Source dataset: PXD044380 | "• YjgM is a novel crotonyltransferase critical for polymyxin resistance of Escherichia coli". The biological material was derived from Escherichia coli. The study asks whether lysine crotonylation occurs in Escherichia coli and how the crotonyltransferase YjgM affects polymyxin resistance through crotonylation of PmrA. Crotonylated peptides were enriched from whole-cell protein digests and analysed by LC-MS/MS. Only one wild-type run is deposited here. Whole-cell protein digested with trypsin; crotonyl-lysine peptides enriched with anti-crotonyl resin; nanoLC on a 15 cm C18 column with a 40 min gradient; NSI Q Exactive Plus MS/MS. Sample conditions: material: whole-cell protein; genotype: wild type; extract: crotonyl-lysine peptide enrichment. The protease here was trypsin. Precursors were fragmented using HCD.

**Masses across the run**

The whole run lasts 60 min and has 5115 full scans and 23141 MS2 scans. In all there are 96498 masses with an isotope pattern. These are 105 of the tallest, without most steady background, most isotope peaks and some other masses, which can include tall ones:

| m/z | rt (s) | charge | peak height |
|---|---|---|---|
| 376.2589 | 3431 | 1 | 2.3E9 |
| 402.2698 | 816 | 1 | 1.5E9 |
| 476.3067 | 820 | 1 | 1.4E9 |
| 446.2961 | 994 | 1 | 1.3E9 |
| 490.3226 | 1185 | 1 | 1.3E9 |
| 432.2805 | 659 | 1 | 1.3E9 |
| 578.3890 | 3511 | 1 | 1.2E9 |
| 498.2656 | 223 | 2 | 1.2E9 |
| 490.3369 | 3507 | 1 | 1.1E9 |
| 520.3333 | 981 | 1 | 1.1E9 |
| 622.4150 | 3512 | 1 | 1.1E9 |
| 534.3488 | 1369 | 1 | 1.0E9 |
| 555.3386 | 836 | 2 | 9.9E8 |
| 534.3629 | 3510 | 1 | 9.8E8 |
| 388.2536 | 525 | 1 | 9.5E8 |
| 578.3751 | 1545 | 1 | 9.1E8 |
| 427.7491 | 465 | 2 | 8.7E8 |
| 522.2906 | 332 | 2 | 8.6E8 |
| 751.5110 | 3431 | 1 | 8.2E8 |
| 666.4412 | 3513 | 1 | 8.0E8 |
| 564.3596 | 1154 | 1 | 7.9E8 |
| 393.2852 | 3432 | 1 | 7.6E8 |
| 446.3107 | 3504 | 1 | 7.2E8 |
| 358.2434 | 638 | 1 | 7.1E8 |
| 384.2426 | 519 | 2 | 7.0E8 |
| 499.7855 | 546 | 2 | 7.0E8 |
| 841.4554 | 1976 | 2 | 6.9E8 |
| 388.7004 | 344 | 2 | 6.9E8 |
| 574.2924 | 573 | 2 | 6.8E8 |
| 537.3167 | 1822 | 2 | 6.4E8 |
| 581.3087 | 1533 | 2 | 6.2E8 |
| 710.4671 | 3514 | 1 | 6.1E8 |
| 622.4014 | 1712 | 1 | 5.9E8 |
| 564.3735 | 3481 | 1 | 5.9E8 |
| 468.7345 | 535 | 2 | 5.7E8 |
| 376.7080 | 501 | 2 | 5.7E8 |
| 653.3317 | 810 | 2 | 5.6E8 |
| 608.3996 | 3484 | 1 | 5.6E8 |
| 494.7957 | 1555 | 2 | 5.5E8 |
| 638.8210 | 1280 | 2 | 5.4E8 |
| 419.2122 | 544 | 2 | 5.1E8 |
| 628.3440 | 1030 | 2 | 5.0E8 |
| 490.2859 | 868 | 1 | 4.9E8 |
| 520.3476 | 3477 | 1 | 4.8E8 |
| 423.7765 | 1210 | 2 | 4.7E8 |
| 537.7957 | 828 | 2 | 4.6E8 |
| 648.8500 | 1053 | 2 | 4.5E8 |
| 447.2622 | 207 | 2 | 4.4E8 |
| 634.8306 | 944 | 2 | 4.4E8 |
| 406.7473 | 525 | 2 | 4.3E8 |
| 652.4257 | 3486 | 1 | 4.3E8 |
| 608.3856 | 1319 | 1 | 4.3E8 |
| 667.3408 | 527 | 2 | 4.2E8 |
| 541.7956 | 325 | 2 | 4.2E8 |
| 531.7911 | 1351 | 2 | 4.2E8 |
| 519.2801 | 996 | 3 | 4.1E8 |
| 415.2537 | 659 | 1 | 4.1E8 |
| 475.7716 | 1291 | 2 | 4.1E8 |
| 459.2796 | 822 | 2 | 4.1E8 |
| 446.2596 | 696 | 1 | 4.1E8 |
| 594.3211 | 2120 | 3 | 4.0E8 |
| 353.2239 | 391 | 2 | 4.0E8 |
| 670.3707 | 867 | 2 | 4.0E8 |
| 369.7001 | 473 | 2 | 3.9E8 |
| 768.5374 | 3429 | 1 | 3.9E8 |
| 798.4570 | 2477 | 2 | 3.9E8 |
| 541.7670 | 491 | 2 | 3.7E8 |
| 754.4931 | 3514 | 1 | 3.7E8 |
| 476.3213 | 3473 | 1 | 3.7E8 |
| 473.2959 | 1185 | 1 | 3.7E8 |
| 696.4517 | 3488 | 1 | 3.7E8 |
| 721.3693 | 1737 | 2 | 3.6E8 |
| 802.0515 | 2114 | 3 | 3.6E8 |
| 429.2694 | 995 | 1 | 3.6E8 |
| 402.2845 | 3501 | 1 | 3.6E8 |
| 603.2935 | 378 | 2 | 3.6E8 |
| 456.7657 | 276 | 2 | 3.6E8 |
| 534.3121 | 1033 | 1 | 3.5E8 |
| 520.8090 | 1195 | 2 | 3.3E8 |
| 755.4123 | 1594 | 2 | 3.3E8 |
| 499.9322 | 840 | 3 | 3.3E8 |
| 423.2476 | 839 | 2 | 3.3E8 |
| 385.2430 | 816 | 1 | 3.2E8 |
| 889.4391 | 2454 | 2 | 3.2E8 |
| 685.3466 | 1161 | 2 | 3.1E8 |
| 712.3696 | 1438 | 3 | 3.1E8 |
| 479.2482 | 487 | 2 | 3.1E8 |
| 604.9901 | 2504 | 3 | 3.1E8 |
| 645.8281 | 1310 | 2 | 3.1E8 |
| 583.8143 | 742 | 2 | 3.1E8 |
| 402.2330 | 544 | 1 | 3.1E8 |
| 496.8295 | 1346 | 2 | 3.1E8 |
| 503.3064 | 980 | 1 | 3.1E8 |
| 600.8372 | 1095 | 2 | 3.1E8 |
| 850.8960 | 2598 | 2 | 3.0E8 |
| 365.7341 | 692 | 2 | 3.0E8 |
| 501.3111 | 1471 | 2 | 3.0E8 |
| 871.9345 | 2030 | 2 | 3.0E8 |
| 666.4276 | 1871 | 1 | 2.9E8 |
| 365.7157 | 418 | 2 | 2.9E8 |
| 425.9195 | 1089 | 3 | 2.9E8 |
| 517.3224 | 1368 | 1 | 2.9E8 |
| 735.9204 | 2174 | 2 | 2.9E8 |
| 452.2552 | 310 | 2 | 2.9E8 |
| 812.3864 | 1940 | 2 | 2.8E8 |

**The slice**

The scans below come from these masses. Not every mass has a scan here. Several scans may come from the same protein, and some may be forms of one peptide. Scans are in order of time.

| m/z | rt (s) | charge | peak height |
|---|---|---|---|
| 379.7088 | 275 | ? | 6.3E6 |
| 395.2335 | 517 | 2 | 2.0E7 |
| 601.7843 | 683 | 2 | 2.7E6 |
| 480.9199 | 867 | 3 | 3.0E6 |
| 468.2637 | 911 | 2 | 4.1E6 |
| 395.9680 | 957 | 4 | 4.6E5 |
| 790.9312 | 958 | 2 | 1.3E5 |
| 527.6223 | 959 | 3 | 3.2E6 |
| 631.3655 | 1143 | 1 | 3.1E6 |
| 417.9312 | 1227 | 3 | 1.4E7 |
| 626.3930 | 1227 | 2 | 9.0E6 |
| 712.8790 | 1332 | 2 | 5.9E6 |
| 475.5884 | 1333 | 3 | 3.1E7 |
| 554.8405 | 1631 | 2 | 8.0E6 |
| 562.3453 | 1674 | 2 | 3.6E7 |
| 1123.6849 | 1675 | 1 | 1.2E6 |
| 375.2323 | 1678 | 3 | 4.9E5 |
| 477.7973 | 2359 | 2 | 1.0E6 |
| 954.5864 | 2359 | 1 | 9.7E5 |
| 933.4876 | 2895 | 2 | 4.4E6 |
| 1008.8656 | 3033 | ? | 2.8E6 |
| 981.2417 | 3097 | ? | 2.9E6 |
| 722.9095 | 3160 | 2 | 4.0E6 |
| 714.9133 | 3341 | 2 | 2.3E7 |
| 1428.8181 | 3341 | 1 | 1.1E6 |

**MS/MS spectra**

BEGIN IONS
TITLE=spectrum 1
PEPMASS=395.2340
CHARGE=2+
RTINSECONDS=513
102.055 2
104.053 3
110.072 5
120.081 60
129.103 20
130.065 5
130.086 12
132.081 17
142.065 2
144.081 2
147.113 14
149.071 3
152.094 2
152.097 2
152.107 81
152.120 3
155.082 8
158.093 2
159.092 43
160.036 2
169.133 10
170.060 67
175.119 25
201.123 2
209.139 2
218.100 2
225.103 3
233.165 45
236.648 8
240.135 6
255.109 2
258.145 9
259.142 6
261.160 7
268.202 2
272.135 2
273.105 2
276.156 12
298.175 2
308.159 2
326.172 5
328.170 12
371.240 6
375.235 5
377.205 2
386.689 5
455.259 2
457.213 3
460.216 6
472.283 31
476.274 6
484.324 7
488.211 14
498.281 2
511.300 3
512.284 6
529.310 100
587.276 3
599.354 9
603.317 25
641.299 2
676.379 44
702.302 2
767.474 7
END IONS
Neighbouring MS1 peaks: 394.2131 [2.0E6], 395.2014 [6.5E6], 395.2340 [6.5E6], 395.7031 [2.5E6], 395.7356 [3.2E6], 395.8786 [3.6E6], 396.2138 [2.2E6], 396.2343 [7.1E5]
Labelled peaks:
y1 +R 175.119
y3 +VT 375.235
y4++ +P 236.648
y5 +G 529.310
y6 +F 676.379
b2 +IF 261.160
y1-NH3 158.093
y2-NH3 259.142
y4-NH3 455.259
y5-H2O 511.300
y5-NH3 512.284
a2 233.165
int. GP 155.082
int. VT 201.123
int. PVT 298.175
Imm-F 120.081
ID: IFGPVTR
Confidence in the match: probable
Protein: Large ribosomal subunit protein uL14 (rplN, P0ADY5)

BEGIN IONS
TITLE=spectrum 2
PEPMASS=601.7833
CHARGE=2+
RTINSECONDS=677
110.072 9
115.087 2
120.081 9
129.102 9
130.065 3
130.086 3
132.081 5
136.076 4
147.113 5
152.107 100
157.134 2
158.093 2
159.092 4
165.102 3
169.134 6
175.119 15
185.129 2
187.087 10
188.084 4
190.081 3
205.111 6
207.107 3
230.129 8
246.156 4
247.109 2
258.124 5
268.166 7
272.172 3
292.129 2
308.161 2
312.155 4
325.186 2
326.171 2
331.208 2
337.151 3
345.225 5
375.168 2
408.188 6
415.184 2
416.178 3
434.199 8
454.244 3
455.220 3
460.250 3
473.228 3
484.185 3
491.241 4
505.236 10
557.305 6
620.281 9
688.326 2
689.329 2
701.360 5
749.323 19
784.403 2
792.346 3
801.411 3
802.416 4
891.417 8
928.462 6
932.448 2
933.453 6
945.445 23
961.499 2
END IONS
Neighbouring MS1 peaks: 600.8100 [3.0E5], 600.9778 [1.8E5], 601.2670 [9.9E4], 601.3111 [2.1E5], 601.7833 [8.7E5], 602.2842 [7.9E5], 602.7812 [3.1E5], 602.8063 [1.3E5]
Labelled peaks:
y1 +R 175.119
y3 +GV 331.208
y4 +C[Carbamidomethyl] 491.241
y5 +E 620.281
y6 +E 749.323
y6++ 375.168
y7 +K[Crotonyl] 945.445
y7++ 473.228
b2 +AW 258.124
b3 +K[Crotonyl] 454.244
y1-NH3 158.093
a2 230.129
Imm-W 159.092
ID: AWK[Crotonyl]EEC[Carbamidomethyl]GVR
Confidence in the match: secure
Protein: 3'(2'),5'-bisphosphate nucleotidase CysQ (cysQ, Q8XCG6)

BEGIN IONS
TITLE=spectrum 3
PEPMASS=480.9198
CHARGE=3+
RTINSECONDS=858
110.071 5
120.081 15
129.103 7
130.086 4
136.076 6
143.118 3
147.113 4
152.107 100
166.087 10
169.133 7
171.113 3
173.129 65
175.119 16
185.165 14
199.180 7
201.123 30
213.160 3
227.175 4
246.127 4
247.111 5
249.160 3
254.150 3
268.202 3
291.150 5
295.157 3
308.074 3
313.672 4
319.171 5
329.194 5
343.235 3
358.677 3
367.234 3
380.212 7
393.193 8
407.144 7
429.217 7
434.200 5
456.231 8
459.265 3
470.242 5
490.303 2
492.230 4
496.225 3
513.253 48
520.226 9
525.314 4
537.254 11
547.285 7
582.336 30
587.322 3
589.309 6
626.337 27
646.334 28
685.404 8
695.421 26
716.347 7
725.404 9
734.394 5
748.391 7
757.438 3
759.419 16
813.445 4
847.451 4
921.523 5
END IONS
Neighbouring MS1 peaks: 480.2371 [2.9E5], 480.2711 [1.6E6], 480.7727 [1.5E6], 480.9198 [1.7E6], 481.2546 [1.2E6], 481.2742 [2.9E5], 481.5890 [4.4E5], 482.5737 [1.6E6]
Labelled peaks:
y1 +R 175.119
y4 +GSH 456.231
y5 +G 513.253
y6 +L 626.337
y6++ 313.672
y7 +V 725.404
y8 +K[Crotonyl] 921.523
b2 +VM[Oxidation] 247.111
b3 +C[Carbamidomethyl] 407.144
b4 +I 520.226
b5 +K[Crotonyl] 716.347
b5++ 358.677
y5-NH3 496.225
y10-NH3++ 589.309
a4 492.230
int. C[Carbamidomethyl]IK[Crotonyl] 470.242
Imm-H 110.071
ID: VM[Oxidation]C[Carbamidomethyl]IK[Crotonyl]VLGGSHR
Confidence in the match: secure
Protein: Large ribosomal subunit protein uL14 (rplN, P0ADY5)

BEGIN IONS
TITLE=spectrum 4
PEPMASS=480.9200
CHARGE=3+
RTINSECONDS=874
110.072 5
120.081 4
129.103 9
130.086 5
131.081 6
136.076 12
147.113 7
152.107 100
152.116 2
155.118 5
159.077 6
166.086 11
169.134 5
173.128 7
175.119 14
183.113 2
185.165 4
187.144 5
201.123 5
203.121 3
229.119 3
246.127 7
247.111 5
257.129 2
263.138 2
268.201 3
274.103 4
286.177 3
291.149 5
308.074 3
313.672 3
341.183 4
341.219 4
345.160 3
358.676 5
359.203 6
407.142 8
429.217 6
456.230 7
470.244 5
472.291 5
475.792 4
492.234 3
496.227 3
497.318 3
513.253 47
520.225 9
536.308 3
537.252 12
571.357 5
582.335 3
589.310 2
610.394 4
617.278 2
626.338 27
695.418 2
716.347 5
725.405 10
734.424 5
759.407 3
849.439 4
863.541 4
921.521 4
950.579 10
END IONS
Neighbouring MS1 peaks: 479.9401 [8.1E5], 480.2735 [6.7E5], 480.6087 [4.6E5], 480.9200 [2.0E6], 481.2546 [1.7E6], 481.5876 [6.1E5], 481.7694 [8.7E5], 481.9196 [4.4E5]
The same precursor as scan 3 and at about the same time. Recurring here: that scan's b5++, y1, y4, y5, y6, y6++, y7 and y8.
Labelled peaks:
y1 +R 175.119
y4 +GSH 456.230
y5 +G 513.253
y5++ 257.129
y6 +L 626.338
y6++ 313.672
y7 +V 725.405
y8 +K[Crotonyl] 921.521
b2 +VM[Oxidation] 247.111
b3 +C[Carbamidomethyl] 407.142
b4 +I 520.225
b5 +K[Crotonyl] 716.347
b5++ 358.676
y5-NH3 496.227
y10-NH3++ 589.310
b2-CH4SO 183.113
a4 492.234
int. C[Carbamidomethyl]IK[Crotonyl] 470.244
int. M[Oxidation]C[Carbamidomethyl]IK[Crotonyl] 617.278
Imm-H 110.072
ID: VM[Oxidation]C[Carbamidomethyl]IK[Crotonyl]VLGGSHR
Confidence in the match: secure
Protein: Large ribosomal subunit protein uL14 (rplN, P0ADY5)

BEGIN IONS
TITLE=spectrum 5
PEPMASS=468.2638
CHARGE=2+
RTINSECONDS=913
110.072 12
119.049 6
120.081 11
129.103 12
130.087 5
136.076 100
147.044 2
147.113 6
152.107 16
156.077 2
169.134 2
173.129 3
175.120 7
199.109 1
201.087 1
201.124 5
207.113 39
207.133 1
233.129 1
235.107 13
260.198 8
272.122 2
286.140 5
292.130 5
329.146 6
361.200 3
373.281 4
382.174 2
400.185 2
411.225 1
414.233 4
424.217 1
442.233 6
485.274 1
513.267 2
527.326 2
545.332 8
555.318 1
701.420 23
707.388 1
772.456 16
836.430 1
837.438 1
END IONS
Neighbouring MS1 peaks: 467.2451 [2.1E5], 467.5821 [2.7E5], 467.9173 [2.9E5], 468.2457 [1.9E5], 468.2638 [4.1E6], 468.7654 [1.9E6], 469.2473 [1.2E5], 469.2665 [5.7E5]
Labelled peaks:
y1 +K 147.113
y2 +I 260.198
y3 +I 373.281
y5 +GD 545.332
y7 +GV 701.420
y8 +A 772.456
b2 +YA 235.107
b3 +G 292.130
y1-H2O 129.103
y1-NH3 130.087
a2 207.113
int. VGD 272.122
int. GDI 286.140
int. GVGD 329.146
Imm-Y 136.076
ID: YAGVGDIIK
Confidence in the match: secure
Protein: Large ribosomal subunit protein uL14 (rplN, P0ADY5)

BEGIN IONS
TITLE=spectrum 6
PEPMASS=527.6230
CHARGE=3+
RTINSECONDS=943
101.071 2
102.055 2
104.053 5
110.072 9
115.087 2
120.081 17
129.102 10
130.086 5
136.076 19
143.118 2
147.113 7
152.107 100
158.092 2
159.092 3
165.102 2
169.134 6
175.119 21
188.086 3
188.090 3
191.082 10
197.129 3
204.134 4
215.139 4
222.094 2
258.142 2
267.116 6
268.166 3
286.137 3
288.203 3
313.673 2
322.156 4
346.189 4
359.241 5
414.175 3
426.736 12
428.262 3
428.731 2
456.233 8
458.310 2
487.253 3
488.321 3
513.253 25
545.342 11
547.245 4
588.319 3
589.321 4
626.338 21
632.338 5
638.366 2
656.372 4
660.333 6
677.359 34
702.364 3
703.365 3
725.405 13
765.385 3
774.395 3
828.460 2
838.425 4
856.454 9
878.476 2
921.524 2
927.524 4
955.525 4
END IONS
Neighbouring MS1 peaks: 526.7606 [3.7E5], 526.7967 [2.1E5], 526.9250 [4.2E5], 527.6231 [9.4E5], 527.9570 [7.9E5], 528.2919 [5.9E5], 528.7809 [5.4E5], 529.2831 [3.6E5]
Against scan 4, the neutral mass is about 140.11 Da heavier. The peaks in common include scan 4's y1, y4, y5, y6, y6++, y7 and y8. Moved by the same mass, divided by the ion's charge: that scan's b3 to 547.245 (b4 here), b4 to 660.333 (b5 here), b5 to 856.454 (b6 here), b5++ to 428.731 (b6++ here).
Labelled peaks:
y1 +R 175.119
y4 +GSH 456.233
y5 +G 513.253
y6 +L 626.338
y6++ 313.673
y7 +V 725.405
y8 +K[Crotonyl] 921.524
b4 547.245
b5 +I 660.333
b6 +K[Crotonyl] 856.454
b6++ 428.731
b7 +V 955.525
y1-NH3 158.092
b2-NH3++ 120.081
b5-NH3++ 322.156
a5 632.338
a6 828.460
a7 927.524
Imm-M 104.053
Imm-H 110.072
ID: RVMC[Carbamidomethyl]IK[Crotonyl]VLGGSHR
Confidence in the match: secure
Protein: Large ribosomal subunit protein uL14 (rplN, P0ADY5)

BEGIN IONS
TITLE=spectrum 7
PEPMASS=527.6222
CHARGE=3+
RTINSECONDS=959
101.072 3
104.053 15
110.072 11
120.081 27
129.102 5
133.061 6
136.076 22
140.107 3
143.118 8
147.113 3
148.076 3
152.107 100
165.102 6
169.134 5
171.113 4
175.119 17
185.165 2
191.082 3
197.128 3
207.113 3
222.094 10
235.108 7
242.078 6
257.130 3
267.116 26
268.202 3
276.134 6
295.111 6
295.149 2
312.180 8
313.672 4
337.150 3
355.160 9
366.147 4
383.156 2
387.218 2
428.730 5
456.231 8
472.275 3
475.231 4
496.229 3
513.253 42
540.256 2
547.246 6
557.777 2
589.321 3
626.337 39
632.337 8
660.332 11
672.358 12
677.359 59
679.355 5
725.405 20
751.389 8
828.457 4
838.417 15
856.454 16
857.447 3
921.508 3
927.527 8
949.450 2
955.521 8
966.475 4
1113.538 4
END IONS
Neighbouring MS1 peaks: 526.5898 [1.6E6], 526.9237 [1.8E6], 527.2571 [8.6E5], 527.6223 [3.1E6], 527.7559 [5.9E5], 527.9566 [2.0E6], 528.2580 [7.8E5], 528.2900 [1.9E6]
Same precursor as scan 6 and at about the same time. Recurring here: that scan's b6++, b7, y1, y4, y5, y6, y6++ and y7.
Labelled peaks:
y1 +R 175.119
y2 +H 312.180
y4 +GS 456.231
y5 +G 513.253
y5++ 257.130
y6 +L 626.337
y6++ 313.672
y7 +V 725.405
b3 +RVM 387.218
b4 +C[Carbamidomethyl] 547.246
b5 +I 660.332
b6 +K[Crotonyl] 856.454
b6++ 428.730
b7 +V 955.521
y2-NH3 295.149
y5-NH3 496.229
b2-NH3++ 120.081
a5 632.337
a6 828.457
a7 927.527
Imm-M 104.053
Imm-H 110.072
ID: RVMC[Carbamidomethyl]IK[Crotonyl]VLGGSHR
Confidence in the match: secure
Protein: Large ribosomal subunit protein uL14 (rplN, P0ADY5)

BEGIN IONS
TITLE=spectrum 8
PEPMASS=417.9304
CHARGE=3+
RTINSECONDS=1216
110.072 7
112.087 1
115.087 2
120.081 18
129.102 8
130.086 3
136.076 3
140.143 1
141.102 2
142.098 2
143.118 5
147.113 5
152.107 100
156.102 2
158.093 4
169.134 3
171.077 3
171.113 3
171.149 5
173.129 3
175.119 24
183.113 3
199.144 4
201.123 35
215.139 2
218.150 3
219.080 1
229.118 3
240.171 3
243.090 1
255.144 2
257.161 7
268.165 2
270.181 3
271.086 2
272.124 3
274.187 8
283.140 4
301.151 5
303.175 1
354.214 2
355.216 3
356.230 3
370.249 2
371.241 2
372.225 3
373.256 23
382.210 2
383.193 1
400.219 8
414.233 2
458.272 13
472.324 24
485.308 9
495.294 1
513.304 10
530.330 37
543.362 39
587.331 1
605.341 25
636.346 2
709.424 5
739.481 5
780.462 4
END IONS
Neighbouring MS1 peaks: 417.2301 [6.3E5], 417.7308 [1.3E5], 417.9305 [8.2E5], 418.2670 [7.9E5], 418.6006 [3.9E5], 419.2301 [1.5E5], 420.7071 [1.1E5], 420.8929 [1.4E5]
Labelled peaks:
y1 +R 175.119
y2 +V 274.187
y3 +V 373.256
y4 +V 472.324
y5 +A 543.362
y6 +K[Crotonyl] 739.481
y6++ 370.249
b3 +KGD 301.151
b4 +V 400.219
b5 +L 513.304
b6 +K[Crotonyl] 709.424
b6++ 355.216
b7 +A 780.462
y1-NH3 158.093
y2-NH3 257.161
y3-NH3 356.230
b3-H2O 283.140
b4-H2O 382.210
b4-NH3 383.193
b5-H2O 495.294
b10-H2O++ 530.330
a4 372.225
a5 485.308
int. AV-CO 143.118
int. AV 171.113
int. VV-CO 171.149
int. VV 199.144
int. K[Crotonyl]A-CO 240.171
int. K[Crotonyl]A 268.165
int. AVV 270.181
int. GDV 272.124
Imm-R-NH3 112.087
ID: KGDVLK[Crotonyl]AVVVR
Confidence in the match: secure
Protein: Large ribosomal subunit protein uL14 (rplN, P0ADY5)

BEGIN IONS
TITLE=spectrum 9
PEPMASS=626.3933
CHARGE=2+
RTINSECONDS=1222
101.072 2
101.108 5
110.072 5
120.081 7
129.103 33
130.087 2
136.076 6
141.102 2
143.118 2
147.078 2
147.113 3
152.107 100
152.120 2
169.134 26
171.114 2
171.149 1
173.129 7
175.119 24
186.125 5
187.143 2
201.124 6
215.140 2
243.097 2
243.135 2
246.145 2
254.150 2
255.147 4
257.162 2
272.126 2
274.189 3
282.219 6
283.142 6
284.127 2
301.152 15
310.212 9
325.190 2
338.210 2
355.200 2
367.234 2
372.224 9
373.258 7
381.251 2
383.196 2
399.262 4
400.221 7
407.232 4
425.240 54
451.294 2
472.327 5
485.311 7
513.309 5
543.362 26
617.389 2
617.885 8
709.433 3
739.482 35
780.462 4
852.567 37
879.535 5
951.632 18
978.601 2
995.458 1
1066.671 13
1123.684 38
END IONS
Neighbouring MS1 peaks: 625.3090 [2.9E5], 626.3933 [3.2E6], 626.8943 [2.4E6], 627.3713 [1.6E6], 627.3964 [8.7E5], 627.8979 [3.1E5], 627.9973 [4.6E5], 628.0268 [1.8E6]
The same neutral mass as scan 8, at another charge and at about the same time. Recurring here: that scan's b6, b7, y1, y2, y3, y4, y5 and y6.
Labelled peaks:
y1 +R 175.119
y2 +V 274.189
y3 +V 373.258
y4 +V 472.327
y5 +A 543.362
y6 +K[Crotonyl] 739.482
y7 +L 852.567
y8 +V 951.632
y9 +D 1066.671
y10 +G 1123.684
b2 +KG 186.125
b3 +D 301.152
b4 +V 400.221
b5 +L 513.309
b6 +K[Crotonyl] 709.433
b7 +A 780.462
b8 +V 879.535
b9 +V 978.601
y2-NH3 257.162
b3-H2O 283.142
b3-NH3 284.127
b4-NH3 383.196
a1 101.108
a4 372.224
a5 485.311
parent-H2O++ 617.389
parent-NH3++ 617.885
int. AV-CO 143.118
int. AV 171.114
int. GDV 272.126
int. LK[Crotonyl]-CO 282.219
int. LK[Crotonyl] 310.212
int. K[Crotonyl]AV 367.234
int. LK[Crotonyl]A 381.251
ID: KGDVLK[Crotonyl]AVVVR
Confidence in the match: secure
Protein: Large ribosomal subunit protein uL14 (rplN, P0ADY5)

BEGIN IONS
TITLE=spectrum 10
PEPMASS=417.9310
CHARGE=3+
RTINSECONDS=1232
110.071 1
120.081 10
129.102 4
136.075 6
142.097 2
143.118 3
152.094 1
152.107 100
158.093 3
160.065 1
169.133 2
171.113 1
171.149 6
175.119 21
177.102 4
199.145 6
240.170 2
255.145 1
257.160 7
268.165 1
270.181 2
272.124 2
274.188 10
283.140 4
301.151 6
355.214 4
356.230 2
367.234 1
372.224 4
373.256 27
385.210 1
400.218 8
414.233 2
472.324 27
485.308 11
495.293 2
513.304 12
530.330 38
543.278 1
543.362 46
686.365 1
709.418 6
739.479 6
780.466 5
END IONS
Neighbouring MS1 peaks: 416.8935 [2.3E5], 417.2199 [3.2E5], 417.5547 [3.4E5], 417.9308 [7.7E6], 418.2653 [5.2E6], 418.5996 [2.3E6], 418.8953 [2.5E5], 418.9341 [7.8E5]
The same neutral mass as scan 9, at another charge and at about the same time. Recurring here: that scan's b6, b7, y1, y2, y3, y4, y5 and y6.
Labelled peaks:
y1 +R 175.119
y2 +V 274.188
y3 +V 373.256
y4 +V 472.324
y5 +A 543.362
y6 +K[Crotonyl] 739.479
b3 +KGD 301.151
b4 +V 400.218
b5 +L 513.304
b6 +K[Crotonyl] 709.418
b6++ 355.214
b7 +A 780.466
y1-NH3 158.093
y2-NH3 257.160
y3-NH3 356.230
b3-H2O 283.140
b5-H2O 495.293
b10-H2O++ 530.330
a4 372.224
a5 485.308
int. AV-CO 143.118
int. AV 171.113
int. VV-CO 171.149
int. VV 199.145
int. K[Crotonyl]A-CO 240.170
int. K[Crotonyl]A 268.165
int. AVV 270.181
int. GDV 272.124
int. K[Crotonyl]AV 367.234
int. GDVL 385.210
ID: KGDVLK[Crotonyl]AVVVR
Confidence in the match: secure
Protein: Large ribosomal subunit protein uL14 (rplN, P0ADY5)

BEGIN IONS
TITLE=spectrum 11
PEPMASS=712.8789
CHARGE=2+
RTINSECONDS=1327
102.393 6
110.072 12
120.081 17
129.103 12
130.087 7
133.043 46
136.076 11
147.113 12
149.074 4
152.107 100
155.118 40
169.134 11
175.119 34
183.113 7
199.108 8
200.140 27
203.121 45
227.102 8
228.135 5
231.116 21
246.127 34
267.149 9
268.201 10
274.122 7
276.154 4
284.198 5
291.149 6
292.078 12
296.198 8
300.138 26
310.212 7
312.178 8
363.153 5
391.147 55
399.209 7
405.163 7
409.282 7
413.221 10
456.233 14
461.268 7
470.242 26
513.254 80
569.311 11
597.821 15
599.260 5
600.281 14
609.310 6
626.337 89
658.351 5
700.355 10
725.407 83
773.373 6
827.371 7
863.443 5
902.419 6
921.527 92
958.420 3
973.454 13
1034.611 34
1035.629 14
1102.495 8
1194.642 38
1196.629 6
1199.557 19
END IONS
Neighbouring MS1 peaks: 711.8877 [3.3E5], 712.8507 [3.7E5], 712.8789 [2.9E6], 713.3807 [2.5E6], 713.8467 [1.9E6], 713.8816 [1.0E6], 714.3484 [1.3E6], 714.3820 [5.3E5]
Against scan 3, this peptide measures about 15.99 Da lighter. The peaks in common include scan 3's y1, y4, y5, y6, y7 and y8. Moved by the same mass: that scan's b2 to 231.116, b3 to 391.147, b5 to 700.355.
Labelled peaks:
y1 +R 175.119
y2 +H 312.178
y3 +S 399.209
y4 +G 456.233
y5 +G 513.254
y6 +L 626.337
y7 +V 725.407
y8 +K[Crotonyl] 921.527
y8++ 461.268
y9 +I 1034.611
y10 +C[Carbamidomethyl] 1194.642
y10++ 597.821
b2 +VM 231.116
b3 +C[Carbamidomethyl] 391.147
b5 +IK[Crotonyl] 700.355
y6-NH3 609.310
a2 203.121
a3 363.153
int. LGG 228.135
int. C[Carbamidomethyl]I-CO 246.127
int. K[Crotonyl]V-CO 268.201
int. C[Carbamidomethyl]I 274.122
int. MC[Carbamidomethyl] 292.078
int. K[Crotonyl]V 296.198
int. IK[Crotonyl] 310.212
int. MC[Carbamidomethyl]I 405.163
int. IK[Crotonyl]V 409.282
int. C[Carbamidomethyl]IK[Crotonyl] 470.242
int. C[Carbamidomethyl]IK[Crotonyl]V 569.311
Imm-H 110.072
Imm-C(cam) 133.043
ID: VMC[Carbamidomethyl]IK[Crotonyl]VLGGSHR
Confidence in the match: secure
Protein: Large ribosomal subunit protein uL14 (rplN, P0ADY5)

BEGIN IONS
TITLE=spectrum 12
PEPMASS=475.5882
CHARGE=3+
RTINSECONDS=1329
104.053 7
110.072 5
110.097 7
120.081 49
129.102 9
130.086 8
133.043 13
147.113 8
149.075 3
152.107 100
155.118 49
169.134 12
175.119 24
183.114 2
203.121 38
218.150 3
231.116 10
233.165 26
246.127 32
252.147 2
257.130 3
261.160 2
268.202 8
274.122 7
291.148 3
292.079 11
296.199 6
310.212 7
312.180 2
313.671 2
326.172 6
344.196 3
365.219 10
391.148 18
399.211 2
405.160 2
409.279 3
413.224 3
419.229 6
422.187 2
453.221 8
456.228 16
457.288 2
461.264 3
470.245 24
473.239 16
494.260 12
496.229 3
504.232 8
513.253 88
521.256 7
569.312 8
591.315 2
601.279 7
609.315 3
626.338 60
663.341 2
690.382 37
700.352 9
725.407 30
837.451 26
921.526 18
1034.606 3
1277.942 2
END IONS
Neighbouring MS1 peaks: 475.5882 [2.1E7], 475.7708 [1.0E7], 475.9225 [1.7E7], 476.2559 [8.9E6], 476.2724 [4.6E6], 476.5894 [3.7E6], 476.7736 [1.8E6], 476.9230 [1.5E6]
Same neutral mass as scan 11, in a different charge state and at about the same time. Recurring here: that scan's y3, y4, y5, y6, y7, y8, y8++ and y9.
Labelled peaks:
y1 +R 175.119
y2 +H 312.180
y3 +S 399.211
y4 +G 456.228
y5 +G 513.253
y5++ 257.130
y6 +L 626.338
y6++ 313.671
y7 +V 725.407
y8 +K[Crotonyl] 921.526
y8++ 461.264
y9 +I 1034.606
y11++ +MC[Carbamidomethyl] 663.341
b2 +VM 231.116
b3 +C[Carbamidomethyl] 391.148
b4 +I 504.232
b5 +K[Crotonyl] 700.352
y5-NH3 496.229
y6-NH3 609.315
a2 203.121
int. MC[Carbamidomethyl]I 405.160
int. IK[Crotonyl]V 409.279
int. C[Carbamidomethyl]IK[Crotonyl] 470.245
int. C[Carbamidomethyl]IK[Crotonyl]V 569.312
int. MC[Carbamidomethyl]IK[Crotonyl] 601.279
Imm-M 104.053
Imm-H 110.072
Imm-C(cam) 133.043
ID: VMC[Carbamidomethyl]IK[Crotonyl]VLGGSHR
Confidence in the match: secure
Protein: Large ribosomal subunit protein uL14 (rplN, P0ADY5)

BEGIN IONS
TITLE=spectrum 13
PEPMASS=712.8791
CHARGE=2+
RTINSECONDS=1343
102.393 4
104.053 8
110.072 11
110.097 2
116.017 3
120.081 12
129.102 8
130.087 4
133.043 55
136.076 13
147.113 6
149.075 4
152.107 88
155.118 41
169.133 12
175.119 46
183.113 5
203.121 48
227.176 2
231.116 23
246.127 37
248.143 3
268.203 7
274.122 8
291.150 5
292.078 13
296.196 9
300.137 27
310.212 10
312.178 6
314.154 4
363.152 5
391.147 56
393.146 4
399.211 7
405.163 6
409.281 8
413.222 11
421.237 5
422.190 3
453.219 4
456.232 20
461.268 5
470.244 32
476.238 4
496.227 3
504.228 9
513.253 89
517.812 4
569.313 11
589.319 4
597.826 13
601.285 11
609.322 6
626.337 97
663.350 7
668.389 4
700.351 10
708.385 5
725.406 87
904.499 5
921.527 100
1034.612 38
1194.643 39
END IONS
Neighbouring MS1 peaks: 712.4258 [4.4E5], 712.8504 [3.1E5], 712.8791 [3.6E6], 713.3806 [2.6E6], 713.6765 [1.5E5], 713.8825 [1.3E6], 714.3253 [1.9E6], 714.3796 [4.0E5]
The same precursor as scan 11 and at about the same time. Recurring here: scan 11's y5, y6, y7, y8, y8++, y9, y10 and y10++.
Labelled peaks:
y1 +R 175.119
y2 +H 312.178
y3 +S 399.211
y4 +G 456.232
y5 +G 513.253
y6 +L 626.337
y7 +V 725.406
y8 +K[Crotonyl] 921.527
y8++ 461.268
y9 +I 1034.612
y9++ 517.812
y10 +C[Carbamidomethyl] 1194.643
y10++ 597.826
y11++ +M 663.350
b2 +VM 231.116
b3 +C[Carbamidomethyl] 391.147
b4 +I 504.228
b5 +K[Crotonyl] 700.351
y5-NH3 496.227
y7-NH3 708.385
y8-NH3 904.499
a2 203.121
a3 363.152
a4 476.238
int. C[Carbamidomethyl]I-CO 246.127
int. K[Crotonyl]V-CO 268.203
int. C[Carbamidomethyl]I 274.122
int. MC[Carbamidomethyl] 292.078
int. K[Crotonyl]V 296.196
int. IK[Crotonyl] 310.212
int. MC[Carbamidomethyl]I 405.163
int. IK[Crotonyl]V 409.281
int. C[Carbamidomethyl]IK[Crotonyl] 470.244
int. C[Carbamidomethyl]IK[Crotonyl]V 569.313
int. MC[Carbamidomethyl]IK[Crotonyl] 601.285
Imm-M 104.053
Imm-H 110.072
Imm-C(cam) 133.043
ID: VMC[Carbamidomethyl]IK[Crotonyl]VLGGSHR
Confidence in the match: secure
Protein: Large ribosomal subunit protein uL14 (rplN, P0ADY5)

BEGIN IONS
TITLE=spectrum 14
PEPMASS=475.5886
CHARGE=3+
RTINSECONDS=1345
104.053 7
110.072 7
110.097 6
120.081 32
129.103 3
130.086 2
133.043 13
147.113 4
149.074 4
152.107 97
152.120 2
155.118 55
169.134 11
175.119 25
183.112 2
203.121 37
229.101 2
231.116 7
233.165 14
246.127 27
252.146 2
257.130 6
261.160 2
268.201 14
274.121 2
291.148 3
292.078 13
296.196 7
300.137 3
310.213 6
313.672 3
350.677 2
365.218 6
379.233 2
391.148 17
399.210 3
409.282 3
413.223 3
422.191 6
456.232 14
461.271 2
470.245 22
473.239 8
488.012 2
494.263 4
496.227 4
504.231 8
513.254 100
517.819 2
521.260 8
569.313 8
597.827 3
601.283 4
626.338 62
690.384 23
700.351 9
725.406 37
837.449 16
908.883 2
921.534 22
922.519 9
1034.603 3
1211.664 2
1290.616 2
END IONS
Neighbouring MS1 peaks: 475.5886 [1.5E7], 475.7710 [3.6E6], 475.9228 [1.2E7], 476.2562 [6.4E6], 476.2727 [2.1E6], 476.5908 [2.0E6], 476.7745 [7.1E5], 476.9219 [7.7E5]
Same neutral mass as scan 13, in a different charge state and at about the same time. Recurring here: scan 13's y4, y5, y6, y7, y8, y8++, y9 and y10++.
Labelled peaks:
y1 +R 175.119
y3 +SH 399.210
y4 +G 456.232
y5 +G 513.254
y5++ 257.130
y6 +L 626.338
y6++ 313.672
y7 +V 725.406
y8 +K[Crotonyl] 921.534
y8++ 461.271
y9 +I 1034.603
y10++ +C[Carbamidomethyl] 597.827
b2 +VM 231.116
b3 +C[Carbamidomethyl] 391.148
b4 +I 504.231
b5 +K[Crotonyl] 700.351
b5++ 350.677
y5-NH3 496.227
a2 203.121
int. C[Carbamidomethyl]I-CO 246.127
int. K[Crotonyl]V-CO 268.201
int. C[Carbamidomethyl]I 274.121
int. MC[Carbamidomethyl] 292.078
int. K[Crotonyl]V 296.196
int. IK[Crotonyl] 310.213
int. IK[Crotonyl]V 409.282
int. C[Carbamidomethyl]IK[Crotonyl] 470.245
int. C[Carbamidomethyl]IK[Crotonyl]V 569.313
int. MC[Carbamidomethyl]IK[Crotonyl] 601.283
Imm-M 104.053
Imm-H 110.072
Imm-C(cam) 133.043
ID: VMC[Carbamidomethyl]IK[Crotonyl]VLGGSHR
Confidence in the match: secure
Protein: Large ribosomal subunit protein uL14 (rplN, P0ADY5)

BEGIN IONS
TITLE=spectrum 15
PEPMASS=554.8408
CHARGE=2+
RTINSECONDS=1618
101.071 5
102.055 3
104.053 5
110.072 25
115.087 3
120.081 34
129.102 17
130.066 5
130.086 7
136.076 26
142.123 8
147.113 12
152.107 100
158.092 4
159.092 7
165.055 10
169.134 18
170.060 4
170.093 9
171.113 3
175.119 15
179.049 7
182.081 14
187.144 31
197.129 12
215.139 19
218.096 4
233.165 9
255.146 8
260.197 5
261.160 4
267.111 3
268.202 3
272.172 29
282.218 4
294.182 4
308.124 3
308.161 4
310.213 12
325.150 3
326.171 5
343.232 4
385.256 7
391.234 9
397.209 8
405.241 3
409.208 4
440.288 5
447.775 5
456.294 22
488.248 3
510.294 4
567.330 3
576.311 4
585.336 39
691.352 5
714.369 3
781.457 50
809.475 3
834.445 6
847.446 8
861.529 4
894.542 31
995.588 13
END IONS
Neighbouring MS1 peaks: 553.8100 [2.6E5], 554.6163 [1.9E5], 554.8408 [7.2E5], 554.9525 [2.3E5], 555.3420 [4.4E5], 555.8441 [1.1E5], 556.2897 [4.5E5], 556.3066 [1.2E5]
Labelled peaks:
y1 +R 175.119
y2 +P 272.172
y3 +I 385.256
y4 +A 456.294
y5 +E 585.336
y6 +K[Crotonyl] 781.457
y6++ 391.234
y7 +I 894.542
y7++ 447.775
y8 +T 995.588
b2 +IT 215.139
y1-NH3 158.092
y2-NH3 255.146
y5-H2O 567.330
b2-H2O 197.129
b3-H2O 310.213
a2 187.144
int. K[Crotonyl]E-H2O 308.161
int. K[Crotonyl]E 326.171
int. K[Crotonyl]EA 397.209
int. IK[Crotonyl]EA 510.294
Imm-E 102.055
ID: ITIK[Crotonyl]EAIPR
Confidence in the match: secure
Protein: Large ribosomal subunit protein uL14 (rplN, P0ADY5)

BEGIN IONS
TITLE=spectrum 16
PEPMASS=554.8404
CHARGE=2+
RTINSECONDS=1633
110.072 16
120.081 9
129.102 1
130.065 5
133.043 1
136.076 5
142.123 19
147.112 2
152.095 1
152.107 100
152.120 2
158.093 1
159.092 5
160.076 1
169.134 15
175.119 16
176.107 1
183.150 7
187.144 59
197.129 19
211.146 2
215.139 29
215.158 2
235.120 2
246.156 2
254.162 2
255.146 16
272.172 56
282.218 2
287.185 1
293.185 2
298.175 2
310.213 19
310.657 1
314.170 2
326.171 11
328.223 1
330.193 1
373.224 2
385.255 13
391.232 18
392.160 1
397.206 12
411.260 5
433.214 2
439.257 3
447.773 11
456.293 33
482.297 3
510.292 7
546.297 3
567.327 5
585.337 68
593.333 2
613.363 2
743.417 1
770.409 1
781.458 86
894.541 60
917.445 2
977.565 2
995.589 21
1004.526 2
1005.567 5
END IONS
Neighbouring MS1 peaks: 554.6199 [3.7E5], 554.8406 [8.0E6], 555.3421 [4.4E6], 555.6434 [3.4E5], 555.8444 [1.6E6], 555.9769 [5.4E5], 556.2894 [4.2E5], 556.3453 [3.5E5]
Same precursor as scan 15 and at about the same time. The peaks in common include scan 15's y3, y4, y5, y6, y6++, y7, y7++ and y8.
Labelled peaks:
y1 +R 175.119
y2 +P 272.172
y3 +I 385.255
y4 +A 456.293
y5 +E 585.337
y6 +K[Crotonyl] 781.458
y6++ 391.232
y7 +I 894.541
y7++ 447.773
y8 +T 995.589
b2 +IT 215.139
b3 +I 328.223
y1-NH3 158.093
y2-NH3 255.146
y5-H2O 567.327
y7-NH3++ 439.257
b2-H2O 197.129
b3-H2O 310.213
b4-NH3++ 254.162
a2 187.144
int. IP-CO 183.150
int. IP 211.146
int. K[Crotonyl]E-CO 298.175
int. EAI 314.170
int. K[Crotonyl]E 326.171
int. K[Crotonyl]EA 397.206
int. TIK[Crotonyl] 411.260
int. IK[Crotonyl]EA 510.292
ID: ITIK[Crotonyl]EAIPR
Confidence in the match: secure
Protein: Large ribosomal subunit protein uL14 (rplN, P0ADY5)

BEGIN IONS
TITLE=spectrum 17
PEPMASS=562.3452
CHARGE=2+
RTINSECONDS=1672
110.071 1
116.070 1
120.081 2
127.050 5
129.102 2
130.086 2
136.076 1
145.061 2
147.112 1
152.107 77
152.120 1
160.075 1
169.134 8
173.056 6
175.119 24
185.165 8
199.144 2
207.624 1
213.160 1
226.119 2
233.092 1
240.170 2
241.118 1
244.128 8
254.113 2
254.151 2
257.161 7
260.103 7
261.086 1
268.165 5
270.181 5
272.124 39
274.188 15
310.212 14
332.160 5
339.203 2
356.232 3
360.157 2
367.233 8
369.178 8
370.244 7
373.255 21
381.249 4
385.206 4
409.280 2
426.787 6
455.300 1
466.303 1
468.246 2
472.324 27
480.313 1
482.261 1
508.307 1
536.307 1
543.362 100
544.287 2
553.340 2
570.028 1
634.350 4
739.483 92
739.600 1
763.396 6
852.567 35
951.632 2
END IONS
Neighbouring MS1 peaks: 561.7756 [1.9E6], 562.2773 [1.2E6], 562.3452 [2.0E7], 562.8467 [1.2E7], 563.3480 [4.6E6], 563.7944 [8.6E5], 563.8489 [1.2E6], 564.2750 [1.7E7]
Compared with scan 8, the neutral mass is about 128.09 Da lighter. The peaks in common include scan 8's y1, y2, y3, y4, y5, y6 and y6++. Moved by the same mass: that scan's b3 to 173.056 (b2 here), b4 to 272.124 (b3 here), b5 to 385.206 (b4 here).
Labelled peaks:
y1 +R 175.119
y2 +V 274.188
y3 +V 373.255
y4 +V 472.324
y5 +A 543.362
y6 +K[Crotonyl] 739.483
y6++ 370.244
y7 +L 852.567
y7++ 426.787
y8 +V 951.632
b2 +GD 173.056
b3 +V 272.124
b4 +L 385.206
y2-NH3 257.161
y3-NH3 356.232
y4-NH3 455.300
b3-H2O 254.113
b6-H2O 634.350
a2 145.061
a3 244.128
parent-H2O++ 553.340
int. VL-CO 185.165
int. VV 199.144
int. VL 213.160
int. K[Crotonyl]A-CO 240.170
int. K[Crotonyl]A 268.165
int. AVV 270.181
int. LK[Crotonyl] 310.212
int. K[Crotonyl]AV 367.233
int. LK[Crotonyl]A 381.249
int. VLK[Crotonyl] 409.280
int. K[Crotonyl]AVV 466.303
ID: GDVLK[Crotonyl]AVVVR
Confidence in the match: secure
Protein: Large ribosomal subunit protein uL14 (rplN, P0ADY5)

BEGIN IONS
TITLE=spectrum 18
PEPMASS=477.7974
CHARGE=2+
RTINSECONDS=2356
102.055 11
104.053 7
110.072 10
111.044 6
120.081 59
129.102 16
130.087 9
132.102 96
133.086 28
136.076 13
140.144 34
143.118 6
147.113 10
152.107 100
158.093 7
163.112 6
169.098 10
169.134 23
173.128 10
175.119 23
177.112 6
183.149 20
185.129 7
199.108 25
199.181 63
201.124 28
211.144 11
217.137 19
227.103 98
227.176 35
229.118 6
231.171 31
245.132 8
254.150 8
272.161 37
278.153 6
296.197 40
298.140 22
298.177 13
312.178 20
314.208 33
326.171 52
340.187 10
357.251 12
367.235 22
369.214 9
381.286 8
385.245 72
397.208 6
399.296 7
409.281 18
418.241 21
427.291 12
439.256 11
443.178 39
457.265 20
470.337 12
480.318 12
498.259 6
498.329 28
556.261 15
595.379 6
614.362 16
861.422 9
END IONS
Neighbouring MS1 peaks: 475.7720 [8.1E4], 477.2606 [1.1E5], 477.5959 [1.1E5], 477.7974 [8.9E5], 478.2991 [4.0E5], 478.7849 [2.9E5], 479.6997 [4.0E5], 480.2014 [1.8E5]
Labelled peaks:
y1 +L 132.102
y2 +V 231.171
y4 +PE 457.265
b2 +II 227.176
b3 +S 314.208
b4 +L 427.291
b5 +A 498.329
b6 +P 595.379
y4-H2O 439.256
b3-H2O 296.197
b4-H2O 409.281
b5-H2O 480.318
a2 199.181
a4 399.296
a5 470.337
int. SLA-H2O 254.150
int. SLA 272.161
int. APE 298.140
int. PEV 326.171
int. SLAP 369.214
int. ISLA 385.245
int. APEV 397.208
Imm-E 102.055
ID: IISLAPEVL
Confidence in the match: probable
Protein: Large ribosomal subunit protein uL14 (rplN, P0ADY5)

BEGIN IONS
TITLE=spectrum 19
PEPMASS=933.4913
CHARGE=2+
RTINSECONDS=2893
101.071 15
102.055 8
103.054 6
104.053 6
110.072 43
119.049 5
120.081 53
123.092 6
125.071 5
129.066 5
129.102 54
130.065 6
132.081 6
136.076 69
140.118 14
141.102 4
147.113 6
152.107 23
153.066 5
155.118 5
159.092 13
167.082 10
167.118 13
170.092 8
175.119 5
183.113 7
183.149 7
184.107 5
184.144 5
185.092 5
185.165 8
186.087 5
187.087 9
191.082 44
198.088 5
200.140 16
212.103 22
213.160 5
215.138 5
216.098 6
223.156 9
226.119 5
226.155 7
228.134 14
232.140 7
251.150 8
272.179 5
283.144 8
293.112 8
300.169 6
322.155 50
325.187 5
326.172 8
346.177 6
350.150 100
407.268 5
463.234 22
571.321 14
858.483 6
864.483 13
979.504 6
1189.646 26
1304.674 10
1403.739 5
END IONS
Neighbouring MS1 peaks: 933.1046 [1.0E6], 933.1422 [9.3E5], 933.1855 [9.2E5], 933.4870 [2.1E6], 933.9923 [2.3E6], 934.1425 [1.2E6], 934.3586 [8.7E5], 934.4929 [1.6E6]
Labelled peaks:
y1 +K 147.113
y3 +FI 407.268
y7 864.483
y8 +D 979.504
y10 +PL 1189.646
y11 +D 1304.674
y12 +V 1403.739
b2 +YW 350.150
b3 +L 463.234
y1-H2O 129.102
a2 322.155
int. LV-CO 185.165
int. LV 213.160
int. WL 300.169
int. DPL 326.172
Imm-E 102.055
Imm-F 120.081
Imm-Y 136.076
Imm-W 159.092
ID: YWLVDPLDGTK[Acetyl]EFIK
Confidence in the match: probable
Protein: 3'(2'),5'-bisphosphate nucleotidase CysQ (cysQ, Q8XCG6)

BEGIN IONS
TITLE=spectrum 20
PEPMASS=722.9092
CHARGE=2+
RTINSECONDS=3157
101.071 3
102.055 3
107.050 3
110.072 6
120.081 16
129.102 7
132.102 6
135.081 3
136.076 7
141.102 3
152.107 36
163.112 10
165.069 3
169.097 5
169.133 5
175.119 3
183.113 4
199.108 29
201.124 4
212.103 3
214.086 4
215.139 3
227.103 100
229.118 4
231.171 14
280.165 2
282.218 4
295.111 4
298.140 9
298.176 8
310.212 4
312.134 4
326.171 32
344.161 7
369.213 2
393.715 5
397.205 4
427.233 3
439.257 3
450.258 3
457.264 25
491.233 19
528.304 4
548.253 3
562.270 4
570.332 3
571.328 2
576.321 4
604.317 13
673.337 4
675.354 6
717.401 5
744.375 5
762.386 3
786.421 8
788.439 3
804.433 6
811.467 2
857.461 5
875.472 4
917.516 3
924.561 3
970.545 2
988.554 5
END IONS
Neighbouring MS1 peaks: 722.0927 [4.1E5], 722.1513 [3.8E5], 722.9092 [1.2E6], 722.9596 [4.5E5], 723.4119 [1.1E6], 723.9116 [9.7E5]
Against scan 18, this peptide measures about 490.22 Da heavier. Recurring here: that scan's y1, y2 and y4. Moved by the same mass: scan 18's b2 to 717.401 (b5 here), b3 to 804.433 (b6 here), b4 to 917.516 (b7 here), b5 to 988.554 (b8 here).
Labelled peaks:
y1 +L 132.102
y2 +V 231.171
y4 +PE 457.264
y5 +A 528.304
b2 +FM[Oxidation] 295.111
b3 +K[Crotonyl] 491.233
b4 +I 604.317
b5 +I 717.401
b6 +S 804.433
b7 +L 917.516
b8 +A 988.554
y4-H2O 439.257
b3-CH4SO 427.233
b6-H2O 786.421
b6-H2O++ 393.715
b7-H2O++ 450.258
b8-CH4SO 924.561
b8-H2O 970.545
a4 576.321
int. APE 298.140
int. PEV 326.171
int. SLAP 369.213
int. APEV 397.205
int. M[Oxidation]K[Crotonyl]II 570.332
Imm-E 102.055
Imm-F 120.081
ID: FM[Oxidation]K[Crotonyl]IISLAPEVL
Confidence in the match: secure
Protein: Large ribosomal subunit protein uL14 (rplN, P0ADY5)

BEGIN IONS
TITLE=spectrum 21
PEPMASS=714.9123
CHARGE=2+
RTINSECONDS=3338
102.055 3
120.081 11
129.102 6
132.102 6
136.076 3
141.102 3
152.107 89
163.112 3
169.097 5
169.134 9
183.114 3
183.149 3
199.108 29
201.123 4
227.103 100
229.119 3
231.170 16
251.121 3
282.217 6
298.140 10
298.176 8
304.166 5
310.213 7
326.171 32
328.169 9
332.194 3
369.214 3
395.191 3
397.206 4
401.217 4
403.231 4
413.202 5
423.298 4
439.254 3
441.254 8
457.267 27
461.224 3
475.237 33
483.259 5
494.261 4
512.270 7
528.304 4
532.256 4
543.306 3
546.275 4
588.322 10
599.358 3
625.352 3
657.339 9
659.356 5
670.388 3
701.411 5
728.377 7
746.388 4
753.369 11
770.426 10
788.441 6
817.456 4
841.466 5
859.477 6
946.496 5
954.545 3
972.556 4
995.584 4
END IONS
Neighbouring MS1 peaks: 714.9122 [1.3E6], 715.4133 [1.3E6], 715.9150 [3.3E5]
Against scan 20, this peptide measures about 15.99 Da lighter. Shared peaks include scan 20's y1, y2, y4 and y5. Moved by the same mass: scan 20's b3 to 475.237, b4 to 588.322, b5 to 701.411, b6 to 788.441, b8 to 972.556.
Labelled peaks:
y1 +L 132.102
y2 +V 231.170
y4 +PE 457.267
y5 +A 528.304
b3 +FMK[Crotonyl] 475.237
b4 +I 588.322
b5 +I 701.411
b6 +S 788.441
b8 +LA 972.556
y4-H2O 439.254
b6-H2O 770.426
b8-H2O 954.545
a2 251.121
int. APE 298.140
int. PEV 326.171
int. SLAP 369.214
int. APEV 397.206
int. K[Crotonyl]II 423.298
int. MK[Crotonyl]I 441.254
Imm-E 102.055
Imm-F 120.081
ID: FMK[Crotonyl]IISLAPEVL
Confidence in the match: secure
Protein: Large ribosomal subunit protein uL14 (rplN, P0ADY5)

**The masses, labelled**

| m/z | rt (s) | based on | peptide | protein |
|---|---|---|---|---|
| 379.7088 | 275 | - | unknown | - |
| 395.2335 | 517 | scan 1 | IFGPVTR | rplN |
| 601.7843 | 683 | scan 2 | AWK[Crotonyl]EEC[Carbamidomethyl]GVR | cysQ |
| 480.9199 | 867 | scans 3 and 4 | VM[Oxidation]C[Carbamidomethyl]IK[Crotonyl]VLGGSHR | rplN |
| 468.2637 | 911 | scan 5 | YAGVGDIIK | rplN |
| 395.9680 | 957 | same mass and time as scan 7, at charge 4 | RVMC[Carbamidomethyl]IK[Crotonyl]VLGGSHR | rplN |
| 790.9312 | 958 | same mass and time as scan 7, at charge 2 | RVMC[Carbamidomethyl]IK[Crotonyl]VLGGSHR | rplN |
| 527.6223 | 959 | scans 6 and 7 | RVMC[Carbamidomethyl]IK[Crotonyl]VLGGSHR | rplN |
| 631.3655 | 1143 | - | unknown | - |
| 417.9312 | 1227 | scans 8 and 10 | KGDVLK[Crotonyl]AVVVR | rplN |
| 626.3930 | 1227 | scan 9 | KGDVLK[Crotonyl]AVVVR | rplN |
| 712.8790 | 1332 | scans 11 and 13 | VMC[Carbamidomethyl]IK[Crotonyl]VLGGSHR | rplN |
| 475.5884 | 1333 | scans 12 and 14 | VMC[Carbamidomethyl]IK[Crotonyl]VLGGSHR | rplN |
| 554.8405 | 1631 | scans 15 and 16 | ITIK[Crotonyl]EAIPR | rplN |
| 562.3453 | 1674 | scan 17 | GDVLK[Crotonyl]AVVVR | rplN |
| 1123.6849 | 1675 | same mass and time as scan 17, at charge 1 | GDVLK[Crotonyl]AVVVR | rplN |
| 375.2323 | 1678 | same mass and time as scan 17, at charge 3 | GDVLK[Crotonyl]AVVVR | rplN |
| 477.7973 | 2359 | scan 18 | IISLAPEVL | rplN |
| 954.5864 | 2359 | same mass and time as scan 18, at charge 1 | IISLAPEVL | rplN |
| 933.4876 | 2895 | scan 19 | YWLVDPLDGTK[Acetyl]EFIK | cysQ |
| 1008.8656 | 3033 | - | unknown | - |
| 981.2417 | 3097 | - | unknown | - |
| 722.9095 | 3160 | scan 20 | FM[Oxidation]K[Crotonyl]IISLAPEVL | rplN |
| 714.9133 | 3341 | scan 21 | FMK[Crotonyl]IISLAPEVL | rplN |
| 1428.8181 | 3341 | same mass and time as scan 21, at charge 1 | FMK[Crotonyl]IISLAPEVL | rplN |

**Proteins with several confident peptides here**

- Scans 1, 3, 4, 5, 6, 7, 8, 9, 10, 11, 12, 13, 14, 15, 16, 17, 18, 20 and 21: 9 peptides of Large ribosomal subunit protein uL14 (rplN, P0ADY5). These scans cover residues 18-30, 32-49, 54-64, 99-105 and 112-123 of its 123 residues.
- Scans 2 and 19: 2 peptides of 3'(2'),5'-bisphosphate nucleotidase CysQ (cysQ, Q8XCG6). These scans cover residues 79-93 and 131-139 of its 246 residues.